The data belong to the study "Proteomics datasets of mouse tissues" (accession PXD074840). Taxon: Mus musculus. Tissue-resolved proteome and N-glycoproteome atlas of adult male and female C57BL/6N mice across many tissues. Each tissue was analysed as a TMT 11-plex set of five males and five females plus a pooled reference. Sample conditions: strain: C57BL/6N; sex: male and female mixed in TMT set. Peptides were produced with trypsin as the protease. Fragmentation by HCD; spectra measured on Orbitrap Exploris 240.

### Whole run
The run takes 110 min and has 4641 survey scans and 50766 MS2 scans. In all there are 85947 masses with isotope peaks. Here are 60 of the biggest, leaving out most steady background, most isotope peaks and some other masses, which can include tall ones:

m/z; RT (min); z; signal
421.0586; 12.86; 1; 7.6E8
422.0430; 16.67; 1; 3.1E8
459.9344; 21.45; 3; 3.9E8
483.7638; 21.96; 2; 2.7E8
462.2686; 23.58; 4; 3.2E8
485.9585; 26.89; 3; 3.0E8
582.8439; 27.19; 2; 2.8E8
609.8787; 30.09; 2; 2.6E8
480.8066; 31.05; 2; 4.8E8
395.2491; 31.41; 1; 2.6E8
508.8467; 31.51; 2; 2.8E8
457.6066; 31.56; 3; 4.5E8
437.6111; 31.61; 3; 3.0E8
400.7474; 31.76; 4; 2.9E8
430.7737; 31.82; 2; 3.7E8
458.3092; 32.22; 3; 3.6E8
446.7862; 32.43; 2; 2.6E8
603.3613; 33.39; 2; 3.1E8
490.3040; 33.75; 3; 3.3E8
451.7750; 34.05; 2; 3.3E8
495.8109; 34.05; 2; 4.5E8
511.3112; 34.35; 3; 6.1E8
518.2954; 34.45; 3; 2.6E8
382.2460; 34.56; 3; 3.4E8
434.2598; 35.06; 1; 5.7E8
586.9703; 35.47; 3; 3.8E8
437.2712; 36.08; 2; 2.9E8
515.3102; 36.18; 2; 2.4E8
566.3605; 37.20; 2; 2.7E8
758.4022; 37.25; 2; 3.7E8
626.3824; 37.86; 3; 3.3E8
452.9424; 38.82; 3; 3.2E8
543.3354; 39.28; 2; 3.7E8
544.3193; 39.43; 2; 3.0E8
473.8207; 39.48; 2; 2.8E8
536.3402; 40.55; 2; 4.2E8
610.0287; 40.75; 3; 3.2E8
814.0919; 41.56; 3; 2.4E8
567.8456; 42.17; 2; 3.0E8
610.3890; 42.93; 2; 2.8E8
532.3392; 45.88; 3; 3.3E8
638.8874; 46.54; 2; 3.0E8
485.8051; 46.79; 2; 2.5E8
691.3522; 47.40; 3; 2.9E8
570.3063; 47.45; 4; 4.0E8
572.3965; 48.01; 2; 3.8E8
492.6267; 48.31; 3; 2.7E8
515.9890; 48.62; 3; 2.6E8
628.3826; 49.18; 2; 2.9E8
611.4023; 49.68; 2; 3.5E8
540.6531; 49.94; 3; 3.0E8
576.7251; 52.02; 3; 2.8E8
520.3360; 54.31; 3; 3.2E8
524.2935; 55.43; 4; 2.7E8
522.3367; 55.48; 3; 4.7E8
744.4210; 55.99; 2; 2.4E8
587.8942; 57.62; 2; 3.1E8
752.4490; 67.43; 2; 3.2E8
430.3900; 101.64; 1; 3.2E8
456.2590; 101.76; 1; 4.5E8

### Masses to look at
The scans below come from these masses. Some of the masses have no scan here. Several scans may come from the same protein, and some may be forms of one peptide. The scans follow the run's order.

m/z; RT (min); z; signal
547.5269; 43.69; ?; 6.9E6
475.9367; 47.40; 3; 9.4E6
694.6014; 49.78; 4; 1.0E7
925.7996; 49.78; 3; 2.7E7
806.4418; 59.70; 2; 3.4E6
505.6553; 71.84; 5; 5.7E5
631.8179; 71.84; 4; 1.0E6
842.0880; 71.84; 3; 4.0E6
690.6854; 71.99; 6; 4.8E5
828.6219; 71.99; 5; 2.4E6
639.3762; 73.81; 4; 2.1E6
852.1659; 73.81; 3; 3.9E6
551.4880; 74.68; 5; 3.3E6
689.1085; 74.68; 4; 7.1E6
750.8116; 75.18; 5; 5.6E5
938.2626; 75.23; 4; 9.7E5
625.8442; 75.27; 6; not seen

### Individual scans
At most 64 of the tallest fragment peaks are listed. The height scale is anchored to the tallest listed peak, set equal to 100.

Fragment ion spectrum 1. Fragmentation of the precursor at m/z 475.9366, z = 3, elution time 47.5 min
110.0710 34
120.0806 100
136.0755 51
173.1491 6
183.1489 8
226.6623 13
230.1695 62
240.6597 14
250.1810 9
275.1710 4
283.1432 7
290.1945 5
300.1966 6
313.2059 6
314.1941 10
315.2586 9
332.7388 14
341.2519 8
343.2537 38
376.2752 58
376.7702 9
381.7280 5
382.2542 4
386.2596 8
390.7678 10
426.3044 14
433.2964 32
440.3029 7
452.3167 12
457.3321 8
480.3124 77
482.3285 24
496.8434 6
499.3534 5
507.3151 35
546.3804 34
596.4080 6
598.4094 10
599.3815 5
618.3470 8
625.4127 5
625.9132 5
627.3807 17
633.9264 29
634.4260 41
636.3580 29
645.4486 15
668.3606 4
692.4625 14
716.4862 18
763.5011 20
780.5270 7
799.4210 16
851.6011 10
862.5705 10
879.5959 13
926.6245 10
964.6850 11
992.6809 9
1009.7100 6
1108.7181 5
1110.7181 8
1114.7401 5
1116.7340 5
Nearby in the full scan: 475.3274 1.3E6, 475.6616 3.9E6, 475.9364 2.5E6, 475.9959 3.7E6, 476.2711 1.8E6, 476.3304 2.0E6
Candidate: (tmt)-LHFYEMK(tmt)
Probability correct: 0.99
Source protein: Ester hydrolase C11orf54 homolog (Q91V76)
Peaks accounted for:
ion	m/z
H immonium	110.07
F immonium	120.08
Y immonium	136.08
whole tag	230.17
b2++	240.66
b3++	314.19
a1	315.26
b1	343.25
y1	376.28
a2	452.32
b2	480.31
y2	507.32
a3	599.38
y3-H2O	618.35
b3	627.38
y3	636.36
y4	799.42

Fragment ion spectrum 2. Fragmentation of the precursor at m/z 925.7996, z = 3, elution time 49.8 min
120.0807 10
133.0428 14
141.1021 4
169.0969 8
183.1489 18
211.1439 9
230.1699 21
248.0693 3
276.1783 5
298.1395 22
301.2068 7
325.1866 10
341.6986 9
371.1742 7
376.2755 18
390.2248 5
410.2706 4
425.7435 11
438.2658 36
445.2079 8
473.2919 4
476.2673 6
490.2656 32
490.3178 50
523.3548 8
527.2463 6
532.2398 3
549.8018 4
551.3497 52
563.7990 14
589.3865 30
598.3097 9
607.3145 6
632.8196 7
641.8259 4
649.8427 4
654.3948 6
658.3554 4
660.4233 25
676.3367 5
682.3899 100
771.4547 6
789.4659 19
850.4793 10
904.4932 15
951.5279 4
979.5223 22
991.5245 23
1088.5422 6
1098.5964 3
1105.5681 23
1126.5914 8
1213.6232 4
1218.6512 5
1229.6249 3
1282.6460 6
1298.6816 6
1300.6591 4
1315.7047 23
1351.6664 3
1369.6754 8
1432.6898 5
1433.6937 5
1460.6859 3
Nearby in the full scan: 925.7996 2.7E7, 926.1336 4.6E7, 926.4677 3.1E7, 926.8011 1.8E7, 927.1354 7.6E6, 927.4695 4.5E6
Candidate: (tmt)-AHIMPAEFSSC(cam)PLNSDEAVNK(tmt)
Probability correct: 0.99
Source protein: Ester hydrolase C11orf54 homolog (Q91V76)
Peaks accounted for:
ion	m/z
F immonium	120.08
C(cam) immonium	133.04
internal-PA-CO	141.10
internal-PA	169.10
internal-PL-CO	183.15
internal-PL	211.14
whole tag	230.17
internal-SC(cam)	248.07
b3++	276.18
internal-PAE	298.14
b1	301.21
internal-PLN	325.19
b4++	341.70
internal-C(cam)PL	371.17
y1	376.28
b5++	390.22
a2	410.27
b6++	425.74
b2	438.27
internal-PAEF	445.21
y2-NH3	473.29
b7++	490.27
y2	490.32
a3	523.35
internal-PLNSD	527.25
internal-PAEFS	532.24
b3	551.35
b8++	563.80
y3	589.39
b9-H2O++	598.31
b9++	607.31
b10-H2O++	641.83
y10-NH3++	649.84
a4	654.39
y10++	658.36
y4	660.42
b4	682.39
y5-H2O	771.45
y5	789.47
b6	850.48
y6	904.49
a7	951.53
b7	979.52
y7	991.52
y8-NH3	1088.54
a8	1098.60
y8	1105.57
b8	1126.59
b9	1213.62
y9	1218.65
b10-H2O	1282.65
y10-NH3	1298.68
b10	1300.66
y10	1315.70
a11	1432.69
a11 M+1	1433.69
b11	1460.69

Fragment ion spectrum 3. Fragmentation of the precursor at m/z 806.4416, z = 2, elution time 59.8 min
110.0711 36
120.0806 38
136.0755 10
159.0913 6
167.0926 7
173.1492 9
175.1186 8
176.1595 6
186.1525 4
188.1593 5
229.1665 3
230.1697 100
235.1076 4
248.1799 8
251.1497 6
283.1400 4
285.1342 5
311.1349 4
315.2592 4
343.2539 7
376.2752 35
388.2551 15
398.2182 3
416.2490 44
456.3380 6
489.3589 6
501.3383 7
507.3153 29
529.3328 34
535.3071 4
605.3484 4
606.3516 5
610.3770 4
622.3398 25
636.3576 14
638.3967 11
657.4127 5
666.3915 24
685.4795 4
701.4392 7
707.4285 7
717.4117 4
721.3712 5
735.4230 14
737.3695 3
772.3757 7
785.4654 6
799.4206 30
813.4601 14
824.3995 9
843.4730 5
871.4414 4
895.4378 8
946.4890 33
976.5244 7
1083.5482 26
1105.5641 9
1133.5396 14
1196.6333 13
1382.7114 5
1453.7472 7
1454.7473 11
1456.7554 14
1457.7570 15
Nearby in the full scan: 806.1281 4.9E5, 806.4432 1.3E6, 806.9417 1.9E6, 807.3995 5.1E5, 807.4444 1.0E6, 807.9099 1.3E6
Compared with scan 1, the neutral mass is about 186.08 Da heavier. Shared peaks include scan 1's y1, y2, y3 and y4. Moved by the same mass: that scan's b1 to 529.33 (b2 here), b2 to 666.39 (b3 here), b3 to 813.46 (b4 here).
Candidate: (tmt)-WLHFYEMK(tmt)
Probability correct: 0.99
Source protein: Ester hydrolase C11orf54 homolog (Q91V76)
Peaks accounted for:
ion	m/z
H immonium	110.07
F immonium	120.08
Y immonium	136.08
W immonium	159.09
whole tag	230.17
internal-LH	251.15
internal-HF	285.13
y1	376.28
a1	388.26
internal-LHF	398.22
b1	416.25
a2	501.34
y2	507.32
b2	529.33
y3	636.36
a3	638.40
b3	666.39
a4	785.47
y4	799.42
b4	813.46
y5	946.49
b5	976.52
y6	1083.55
b6	1105.56
y7	1196.63

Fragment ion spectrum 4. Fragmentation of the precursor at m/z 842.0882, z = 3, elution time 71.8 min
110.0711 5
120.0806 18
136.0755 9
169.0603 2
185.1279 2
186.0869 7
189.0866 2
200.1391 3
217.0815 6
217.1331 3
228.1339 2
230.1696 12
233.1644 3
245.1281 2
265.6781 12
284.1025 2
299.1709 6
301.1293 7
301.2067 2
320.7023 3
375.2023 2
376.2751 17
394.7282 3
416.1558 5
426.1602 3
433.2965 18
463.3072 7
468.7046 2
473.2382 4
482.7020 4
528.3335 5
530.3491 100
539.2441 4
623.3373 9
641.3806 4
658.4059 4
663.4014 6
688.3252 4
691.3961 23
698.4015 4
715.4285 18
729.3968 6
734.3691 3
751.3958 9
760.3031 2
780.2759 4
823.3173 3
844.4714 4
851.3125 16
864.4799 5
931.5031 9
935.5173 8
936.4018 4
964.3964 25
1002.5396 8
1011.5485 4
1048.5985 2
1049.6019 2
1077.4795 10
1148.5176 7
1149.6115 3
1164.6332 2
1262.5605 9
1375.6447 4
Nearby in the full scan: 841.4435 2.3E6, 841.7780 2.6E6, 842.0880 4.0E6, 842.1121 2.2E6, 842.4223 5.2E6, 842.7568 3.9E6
Candidate: YHDFGC(cam)ALLANLFASEGQPGK(tmt)
Probability correct: 0.99
Source protein: Ester hydrolase C11orf54 homolog (Q91V76)
Peaks accounted for:
ion	m/z
H immonium	110.07
F immonium	120.08
Y immonium	136.08
internal-AL	185.13
internal-AN	186.09
internal-SE-CO	189.09
internal-NL-CO	200.14
internal-SE	217.08
internal-NL	228.13
whole tag	230.17
y3++	265.68
internal-LAN	299.17
b2	301.13
internal-NLF	375.20
y1	376.28
b3	416.16
b7++	426.16
y2	433.30
b8++	482.70
y3	530.35
b9++	539.24
y10-NH3++	623.34
y4-NH3	641.38
y4	658.41
b12++	688.33
y5-NH3	698.40
y5	715.43
b6	780.28
a7	823.32
y6	844.47
b7	851.31
y15-NH3++	864.48
y7	931.50
a8	936.40
b8	964.40
y8	1002.54
b9	1077.48
b10	1148.52
y9	1149.61
b11	1262.56
b12	1375.64

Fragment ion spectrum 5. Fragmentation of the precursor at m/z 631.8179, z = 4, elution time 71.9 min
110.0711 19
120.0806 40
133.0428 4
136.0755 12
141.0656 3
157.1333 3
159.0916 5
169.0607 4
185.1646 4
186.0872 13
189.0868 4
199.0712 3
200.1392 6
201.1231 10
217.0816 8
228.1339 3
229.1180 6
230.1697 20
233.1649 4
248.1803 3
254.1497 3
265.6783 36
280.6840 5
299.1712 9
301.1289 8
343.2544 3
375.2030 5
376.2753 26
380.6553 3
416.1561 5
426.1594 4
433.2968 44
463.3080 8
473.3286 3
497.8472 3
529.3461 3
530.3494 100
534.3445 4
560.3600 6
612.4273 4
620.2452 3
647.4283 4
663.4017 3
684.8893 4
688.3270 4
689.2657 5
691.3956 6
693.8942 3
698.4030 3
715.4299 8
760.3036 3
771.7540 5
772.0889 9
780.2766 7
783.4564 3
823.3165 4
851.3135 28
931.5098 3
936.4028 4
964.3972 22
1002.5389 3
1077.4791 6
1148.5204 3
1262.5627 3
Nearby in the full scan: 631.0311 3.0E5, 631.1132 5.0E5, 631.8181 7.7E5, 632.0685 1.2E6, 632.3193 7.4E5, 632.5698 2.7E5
Same neutral mass as scan 4, at another charge and at about the same time. Shared peaks include that scan's b12++, y1, y2, y3, y3++, y5, y7 and y8.
Candidate: YHDFGC(cam)ALLANLFASEGQPGK(tmt)
Probability correct: 0.99
Source protein: Ester hydrolase C11orf54 homolog (Q91V76)
Peaks accounted for:
ion	m/z
H immonium	110.07
F immonium	120.08
C(cam) immonium	133.04
Y immonium	136.08
internal-AN	186.09
internal-SE-CO	189.09
internal-SE-H2O	199.07
internal-NL-CO	200.14
internal-SE	217.08
internal-NL	228.13
whole tag	230.17
y3++	265.68
internal-LAN	299.17
b2	301.13
internal-NLF	375.20
y1	376.28
b3	416.16
b7++	426.16
y2	433.30
y3	530.35
b5	620.25
b12++	688.33
y5-NH3	698.40
y5	715.43
b6	780.28
a7	823.32
b7	851.31
y7	931.51
a8	936.40
b8	964.40
y8	1002.54
b9	1077.48
b10	1148.52
b11	1262.56

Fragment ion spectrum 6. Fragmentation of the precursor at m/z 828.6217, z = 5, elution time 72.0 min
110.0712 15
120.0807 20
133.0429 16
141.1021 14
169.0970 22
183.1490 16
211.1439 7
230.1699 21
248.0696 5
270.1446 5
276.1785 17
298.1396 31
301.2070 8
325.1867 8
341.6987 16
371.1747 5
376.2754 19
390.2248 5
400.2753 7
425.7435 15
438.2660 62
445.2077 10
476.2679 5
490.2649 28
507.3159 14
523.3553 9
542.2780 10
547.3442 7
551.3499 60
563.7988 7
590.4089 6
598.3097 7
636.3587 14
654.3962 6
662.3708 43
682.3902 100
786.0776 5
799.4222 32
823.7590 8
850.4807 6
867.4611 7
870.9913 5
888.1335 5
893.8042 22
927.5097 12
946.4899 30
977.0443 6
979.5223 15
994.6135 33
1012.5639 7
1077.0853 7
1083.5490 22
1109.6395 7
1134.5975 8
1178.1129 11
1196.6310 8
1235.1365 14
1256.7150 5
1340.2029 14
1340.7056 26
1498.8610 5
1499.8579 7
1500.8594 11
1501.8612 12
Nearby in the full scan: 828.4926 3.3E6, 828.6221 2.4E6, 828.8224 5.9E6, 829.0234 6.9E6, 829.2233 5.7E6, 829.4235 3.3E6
Compared with scan 2, this peptide measures about 1363.70 Da heavier. Shared peaks include scan 2's b4++, b5++, b6, b6++, b7, b7++, b8++ and y1. Moved by the same mass, divided by the ion's charge: scan 2's y10++ to 1340.20 (y18++ here).
Candidate: (tmt)-AHIMPAEFSSC(cam)PLNSDEAVNK(tmt)WLHFYEMK(tmt)
Probability correct: 0.99
Source protein: Ester hydrolase C11orf54 homolog (Q91V76)
Peaks accounted for:
ion	m/z
H immonium	110.07
F immonium	120.08
C(cam) immonium	133.04
internal-PA-CO	141.10
internal-PA	169.10
internal-PL-CO	183.15
internal-PL	211.14
whole tag	230.17
internal-SC(cam)	248.07
b3++	276.18
internal-PAE	298.14
b1	301.21
internal-PLN	325.19
b4++	341.70
internal-C(cam)PL	371.17
y1	376.28
b5++	390.22
b6++	425.74
b2	438.27
internal-PAEF	445.21
b7++	490.26
y2	507.32
a3	523.36
y6++	542.28
b3	551.35
b8++	563.80
b9-H2O++	598.31
y3	636.36
a4	654.40
b4	682.39
y4	799.42
y16+++	823.76
b6	850.48
y18+++	893.80
y10++	927.51
y5	946.49
y11++	977.04
b7	979.52
y12++	1012.56
y13++	1077.09
y6	1083.55
y14++	1134.60
y15++	1178.11
y7	1196.63
y16++	1235.14
y18++	1340.20
y18++ M+1	1340.71

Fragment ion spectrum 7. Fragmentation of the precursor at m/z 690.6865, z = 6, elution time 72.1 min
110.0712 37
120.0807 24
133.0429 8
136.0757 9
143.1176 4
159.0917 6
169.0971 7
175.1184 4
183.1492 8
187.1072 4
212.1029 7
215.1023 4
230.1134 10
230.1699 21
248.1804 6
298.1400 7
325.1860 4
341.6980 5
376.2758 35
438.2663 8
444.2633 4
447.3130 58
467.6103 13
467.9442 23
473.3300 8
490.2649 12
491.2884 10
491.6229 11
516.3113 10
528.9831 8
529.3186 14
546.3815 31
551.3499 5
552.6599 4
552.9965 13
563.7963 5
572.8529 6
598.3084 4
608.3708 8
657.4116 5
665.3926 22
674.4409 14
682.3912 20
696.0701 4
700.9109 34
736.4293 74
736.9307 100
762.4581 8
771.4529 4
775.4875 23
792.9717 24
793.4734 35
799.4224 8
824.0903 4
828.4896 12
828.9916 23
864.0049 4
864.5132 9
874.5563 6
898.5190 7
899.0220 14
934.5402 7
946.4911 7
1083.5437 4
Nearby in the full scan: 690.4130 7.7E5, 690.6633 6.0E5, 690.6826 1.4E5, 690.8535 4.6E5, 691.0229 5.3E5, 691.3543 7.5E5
Same neutral mass as scan 6, at another charge and at about the same time. The peaks in common include that scan's b4, b4++, b7++, b8++, y1, y4, y5 and y6.
Candidate: (tmt)-AHIMPAEFSSC(cam)PLNSDEAVNK(tmt)WLHFYEMK(tmt)
Probability correct: 0.90
Source protein: Ester hydrolase C11orf54 homolog (Q91V76)
Peaks accounted for:
ion	m/z
H immonium	110.07
F immonium	120.08
C(cam) immonium	133.04
Y immonium	136.08
W immonium	159.09
whole tag	230.17
internal-PAE	298.14
internal-PLN	325.19
b4++	341.70
y1	376.28
b2	438.27
b7++	490.26
b3	551.35
b8++	563.80
b9-H2O++	598.31
b4	682.39
y4	799.42
y5	946.49
y6	1083.54

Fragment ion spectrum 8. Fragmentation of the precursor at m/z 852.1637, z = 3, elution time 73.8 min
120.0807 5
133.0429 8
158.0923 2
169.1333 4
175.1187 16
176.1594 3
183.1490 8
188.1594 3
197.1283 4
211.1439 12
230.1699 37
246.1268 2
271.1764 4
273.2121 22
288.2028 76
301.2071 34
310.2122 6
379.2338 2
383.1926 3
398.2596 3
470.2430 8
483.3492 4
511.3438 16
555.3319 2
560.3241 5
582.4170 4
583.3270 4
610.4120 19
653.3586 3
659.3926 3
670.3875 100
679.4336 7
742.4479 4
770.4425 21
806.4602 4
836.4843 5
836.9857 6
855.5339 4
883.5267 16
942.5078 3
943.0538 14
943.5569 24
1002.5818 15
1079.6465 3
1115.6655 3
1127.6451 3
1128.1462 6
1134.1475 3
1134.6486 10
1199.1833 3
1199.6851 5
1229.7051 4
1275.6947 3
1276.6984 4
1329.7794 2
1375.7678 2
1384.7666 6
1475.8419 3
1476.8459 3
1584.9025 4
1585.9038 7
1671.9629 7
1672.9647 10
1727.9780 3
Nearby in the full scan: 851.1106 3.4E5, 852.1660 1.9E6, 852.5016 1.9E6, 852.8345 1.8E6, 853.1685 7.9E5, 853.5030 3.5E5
Candidate: (tmt)-APLVC(cam)LPVFVSK(tmt)DPGLDLR
Probability correct: 0.99
Source protein: Ester hydrolase C11orf54 homolog (Q91V76)
Peaks accounted for:
ion	m/z
F immonium	120.08
C(cam) immonium	133.04
y1-NH3	158.09
internal-PV-CO	169.13
y1	175.12
internal-PL-CO	183.15
internal-PV	197.13
internal-PL	211.14
whole tag	230.17
y2-NH3	271.18
a1	273.21
y2	288.20
b1	301.21
internal-PLV	310.21
internal-DPGL	383.19
b2	398.26
internal-PLVC(cam)	470.24
a3	483.35
b3	511.34
internal-SK(tmt)D	560.32
a4	582.42
internal-PLVC(cam)L	583.33
b4	610.41
y6-NH3	653.36
internal-VSK(tmt)D	659.39
y6	670.39
a5	742.45
b5	770.44
y13++	836.48
y13++ M+1	836.99
a6	855.53
b6	883.53
b13++	943.05
b13++ M+1	943.56
b8	1079.65
y18++	1127.65
y18++ M+1	1128.15
b17++	1134.15
y9	1229.71
y11	1475.84
y11 M+1	1476.85
y13	1671.96
y13 M+1	1672.96

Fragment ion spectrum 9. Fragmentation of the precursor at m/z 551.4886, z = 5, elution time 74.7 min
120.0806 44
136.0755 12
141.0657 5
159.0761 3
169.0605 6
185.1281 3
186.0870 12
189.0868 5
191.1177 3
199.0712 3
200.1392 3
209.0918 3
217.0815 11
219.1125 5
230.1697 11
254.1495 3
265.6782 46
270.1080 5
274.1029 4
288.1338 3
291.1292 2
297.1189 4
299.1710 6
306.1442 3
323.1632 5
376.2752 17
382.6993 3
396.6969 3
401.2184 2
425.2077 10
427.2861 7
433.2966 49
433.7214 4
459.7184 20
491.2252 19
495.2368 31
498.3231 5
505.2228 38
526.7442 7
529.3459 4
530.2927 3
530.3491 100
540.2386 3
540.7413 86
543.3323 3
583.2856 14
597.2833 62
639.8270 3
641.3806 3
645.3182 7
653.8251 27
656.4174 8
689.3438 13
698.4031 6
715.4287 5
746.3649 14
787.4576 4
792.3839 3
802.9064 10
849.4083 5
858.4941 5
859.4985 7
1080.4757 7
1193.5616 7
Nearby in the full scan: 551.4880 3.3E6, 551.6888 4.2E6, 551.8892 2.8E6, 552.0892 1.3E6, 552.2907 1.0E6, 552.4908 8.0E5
Against scan 4, the neutral mass is about 229.16 Da heavier. Shared peaks include that scan's y1, y2, y3, y3++ and y5. Moved by the same mass, divided by the ion's charge: that scan's b2 to 530.29, b3 to 645.32, b7 to 1080.48, b7++ to 540.74, b8 to 1193.56.
Candidate: (tmt)-YHDFGC(cam)ALLANLFASEGQPGK(tmt)
Probability correct: 0.99
Source protein: Ester hydrolase C11orf54 homolog (Q91V76)
Peaks accounted for:
ion	m/z
F immonium	120.08
Y immonium	136.08
internal-AS-H2O	141.07
internal-AS	159.08
internal-AL	185.13
internal-AN	186.09
internal-SE-CO	189.09
internal-FA-CO	191.12
internal-SE-H2O	199.07
internal-SE	217.08
internal-FA	219.11
whole tag	230.17
y3++	265.68
internal-SEG	274.10
internal-FAS-H2O	288.13
internal-LAN	299.17
internal-FAS	306.14
b3++	323.16
y1	376.28
b4++	396.70
b5++	425.21
y2	433.30
b6++	505.22
b2	530.29
y3	530.35
b7++	540.74
b8++	597.28
y4-NH3	641.38
b3	645.32
b9++	653.83
b10++	689.34
y5-NH3	698.40
y5	715.43
b11++	746.36
b4	792.38
b12++	802.91
b5	849.41
b7	1080.48
b8	1193.56

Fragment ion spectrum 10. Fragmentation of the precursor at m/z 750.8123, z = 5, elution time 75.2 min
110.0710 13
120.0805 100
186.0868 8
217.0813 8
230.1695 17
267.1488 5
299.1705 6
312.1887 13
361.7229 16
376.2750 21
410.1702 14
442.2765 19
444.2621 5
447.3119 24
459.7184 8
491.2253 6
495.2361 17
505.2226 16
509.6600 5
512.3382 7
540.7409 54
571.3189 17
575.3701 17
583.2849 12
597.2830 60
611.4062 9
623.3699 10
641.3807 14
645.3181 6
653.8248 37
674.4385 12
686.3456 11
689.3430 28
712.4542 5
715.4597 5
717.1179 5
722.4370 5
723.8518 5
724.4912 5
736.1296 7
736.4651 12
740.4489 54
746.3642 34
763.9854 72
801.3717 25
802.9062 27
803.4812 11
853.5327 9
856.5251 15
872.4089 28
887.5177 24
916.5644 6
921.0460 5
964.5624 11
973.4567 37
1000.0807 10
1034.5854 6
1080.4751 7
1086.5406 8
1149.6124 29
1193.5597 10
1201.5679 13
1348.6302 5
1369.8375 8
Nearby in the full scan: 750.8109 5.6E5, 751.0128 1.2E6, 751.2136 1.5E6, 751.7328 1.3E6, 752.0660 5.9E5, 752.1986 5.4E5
Against scan 9, the neutral mass is about 996.62 Da heavier. The peaks in common include that scan's b7++, b8, b8++, b9++, b10++, b11++, b12++ and y1. Shifted by that mass, divided by the ion's charge: scan 9's y3++ to 763.99 (y10++ here).
Candidate: (tmt)-YHDFGC(cam)ALLANLFASEGQPGK(tmt)VIEVQAK(tmt)
Probability correct: 0.99
Source protein: Ester hydrolase C11orf54 homolog (Q91V76)
Peaks accounted for:
ion	m/z
H immonium	110.07
F immonium	120.08
internal-AN	186.09
internal-SE	217.08
whole tag	230.17
internal-LAN	299.17
y1	376.28
y2	447.31
b6++	505.22
y10+++	509.66
internal-PGK(tmt)	512.34
b7++	540.74
y3	575.37
b8++	597.28
internal-PGK(tmt)V	611.41
b3	645.32
b9++	653.82
y4	674.44
b10++	689.34
y9++	715.46
internal-PGK(tmt)VI	724.49
b11++	746.36
y10++	763.99
b12++	802.91
y5	803.48
internal-PGK(tmt)VIE	853.53
y12++	856.53
y6	916.56
y13++	921.05
y14++	964.56
y15++	1000.08
b7	1080.48
b8	1193.56

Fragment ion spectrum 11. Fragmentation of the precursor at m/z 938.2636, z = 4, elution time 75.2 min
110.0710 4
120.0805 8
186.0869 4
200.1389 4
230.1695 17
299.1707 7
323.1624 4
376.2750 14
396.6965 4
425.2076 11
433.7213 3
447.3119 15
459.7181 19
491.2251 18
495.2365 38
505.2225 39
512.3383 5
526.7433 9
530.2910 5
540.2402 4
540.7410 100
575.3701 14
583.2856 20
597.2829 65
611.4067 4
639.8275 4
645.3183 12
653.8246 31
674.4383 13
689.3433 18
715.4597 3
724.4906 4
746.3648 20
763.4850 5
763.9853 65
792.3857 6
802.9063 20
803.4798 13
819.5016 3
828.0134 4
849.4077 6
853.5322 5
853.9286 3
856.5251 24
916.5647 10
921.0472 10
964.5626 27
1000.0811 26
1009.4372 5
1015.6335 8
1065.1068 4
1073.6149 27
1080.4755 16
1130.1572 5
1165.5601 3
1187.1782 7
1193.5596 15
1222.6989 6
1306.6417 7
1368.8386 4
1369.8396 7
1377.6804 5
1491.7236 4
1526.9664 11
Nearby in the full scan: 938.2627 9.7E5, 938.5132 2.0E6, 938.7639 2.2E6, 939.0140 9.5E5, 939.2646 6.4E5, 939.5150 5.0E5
The same neutral mass as scan 10, at another charge and at about the same time. Recurring here: that scan's y5, y6, y9++, y10++, y12++, y13++, y14++ and y15++.
Candidate: (tmt)-YHDFGC(cam)ALLANLFASEGQPGK(tmt)VIEVQAK(tmt)
Probability correct: 0.99
Source protein: Ester hydrolase C11orf54 homolog (Q91V76)
Peaks accounted for:
ion	m/z
H immonium	110.07
F immonium	120.08
internal-AN	186.09
whole tag	230.17
internal-LAN	299.17
b3++	323.16
y1	376.28
b4++	396.70
b5++	425.21
y2	447.31
b6++	505.22
internal-PGK(tmt)	512.34
b2	530.29
b7++	540.74
y3	575.37
b8++	597.28
internal-PGK(tmt)V	611.41
b3	645.32
b9++	653.82
y4	674.44
b10++	689.34
y9++	715.46
internal-PGK(tmt)VI	724.49
b11++	746.36
y10++	763.99
b4	792.39
b12++	802.91
y5	803.48
y11-NH3++	819.50
y11++	828.01
b5	849.41
internal-PGK(tmt)VIE	853.53
y12++	856.53
y6	916.56
y13++	921.05
y14++	964.56
y15++	1000.08
b6	1009.44
y7	1015.63
y16-NH3++	1065.11
y16++	1073.61
b7	1080.48
y17++	1130.16
a8	1165.56
y18++	1187.18
b8	1193.56
y19++	1222.70
b9	1306.64
b10	1377.68
b11	1491.72
y10	1526.97

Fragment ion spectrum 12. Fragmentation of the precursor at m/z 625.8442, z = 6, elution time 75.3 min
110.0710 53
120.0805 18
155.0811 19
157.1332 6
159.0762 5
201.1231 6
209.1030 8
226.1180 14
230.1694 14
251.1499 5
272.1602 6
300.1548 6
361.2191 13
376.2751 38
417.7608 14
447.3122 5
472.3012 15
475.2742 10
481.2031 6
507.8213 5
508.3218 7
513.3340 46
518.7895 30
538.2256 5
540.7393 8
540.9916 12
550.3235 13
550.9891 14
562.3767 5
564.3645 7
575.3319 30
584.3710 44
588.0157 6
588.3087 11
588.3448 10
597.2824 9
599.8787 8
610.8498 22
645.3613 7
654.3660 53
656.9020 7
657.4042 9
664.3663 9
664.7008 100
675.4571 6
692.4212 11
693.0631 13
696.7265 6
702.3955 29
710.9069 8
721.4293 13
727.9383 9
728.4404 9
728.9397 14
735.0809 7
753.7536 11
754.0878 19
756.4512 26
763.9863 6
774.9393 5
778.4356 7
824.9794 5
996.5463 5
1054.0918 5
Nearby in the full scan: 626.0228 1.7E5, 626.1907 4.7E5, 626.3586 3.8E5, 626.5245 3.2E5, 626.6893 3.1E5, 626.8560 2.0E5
Same neutral mass as scan 10, at another charge and at about the same time. Shared peaks include that scan's b7++, b8++, y1, y2 and y10++.
Candidate: (tmt)-YHDFGC(cam)ALLANLFASEGQPGK(tmt)VIEVQAK(tmt)
Probability correct: 0.60
Source protein: Ester hydrolase C11orf54 homolog (Q91V76), if the peptide is right
Peaks accounted for:
ion	m/z
H immonium	110.07
F immonium	120.08
whole tag	230.17
y1	376.28
y2	447.31
y7++	508.32
b7++	540.74
b8++	597.28
y10++	763.99

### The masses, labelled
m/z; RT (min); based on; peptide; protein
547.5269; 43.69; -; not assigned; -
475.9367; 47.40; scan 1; (tmt)-LHFYEMK(tmt); Ester hydrolase C11orf54 homolog (Q91V76)
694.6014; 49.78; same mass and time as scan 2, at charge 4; (tmt)-AHIMPAEFSSC(cam)PLNSDEAVNK(tmt); Ester hydrolase C11orf54 homolog (Q91V76)
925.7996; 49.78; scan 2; (tmt)-AHIMPAEFSSC(cam)PLNSDEAVNK(tmt); Ester hydrolase C11orf54 homolog (Q91V76)
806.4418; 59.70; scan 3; (tmt)-WLHFYEMK(tmt); Ester hydrolase C11orf54 homolog (Q91V76)
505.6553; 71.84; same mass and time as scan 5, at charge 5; YHDFGC(cam)ALLANLFASEGQPGK(tmt); Ester hydrolase C11orf54 homolog (Q91V76)
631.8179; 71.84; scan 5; YHDFGC(cam)ALLANLFASEGQPGK(tmt); Ester hydrolase C11orf54 homolog (Q91V76)
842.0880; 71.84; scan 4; YHDFGC(cam)ALLANLFASEGQPGK(tmt); Ester hydrolase C11orf54 homolog (Q91V76)
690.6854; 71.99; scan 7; (tmt)-AHIMPAEFSSC(cam)PLNSDEAVNK(tmt)WLHFYEMK(tmt); Ester hydrolase C11orf54 homolog (Q91V76)
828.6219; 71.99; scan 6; (tmt)-AHIMPAEFSSC(cam)PLNSDEAVNK(tmt)WLHFYEMK(tmt); Ester hydrolase C11orf54 homolog (Q91V76)
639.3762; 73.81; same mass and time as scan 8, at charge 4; (tmt)-APLVC(cam)LPVFVSK(tmt)DPGLDLR; Ester hydrolase C11orf54 homolog (Q91V76)
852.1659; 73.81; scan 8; (tmt)-APLVC(cam)LPVFVSK(tmt)DPGLDLR; Ester hydrolase C11orf54 homolog (Q91V76)
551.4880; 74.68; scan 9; (tmt)-YHDFGC(cam)ALLANLFASEGQPGK(tmt); Ester hydrolase C11orf54 homolog (Q91V76)
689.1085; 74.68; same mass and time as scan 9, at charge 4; (tmt)-YHDFGC(cam)ALLANLFASEGQPGK(tmt); Ester hydrolase C11orf54 homolog (Q91V76)
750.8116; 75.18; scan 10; (tmt)-YHDFGC(cam)ALLANLFASEGQPGK(tmt)VIEVQAK(tmt); Ester hydrolase C11orf54 homolog (Q91V76)
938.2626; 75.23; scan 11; (tmt)-YHDFGC(cam)ALLANLFASEGQPGK(tmt)VIEVQAK(tmt); Ester hydrolase C11orf54 homolog (Q91V76)
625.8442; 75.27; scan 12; (tmt)-YHDFGC(cam)ALLANLFASEGQPGK(tmt)VIEVQAK(tmt) (uncertain); Ester hydrolase C11orf54 homolog (Q91V76), if the peptide is right

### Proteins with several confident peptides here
- Scans 1, 2, 3, 4, 5, 6, 7, 8, 9, 10 and 11: 7 peptides of Ester hydrolase C11orf54 homolog (Q91V76). These scans cover residues 149-176 and 216-263 of its 315 residues. Scan 12 may belong here too.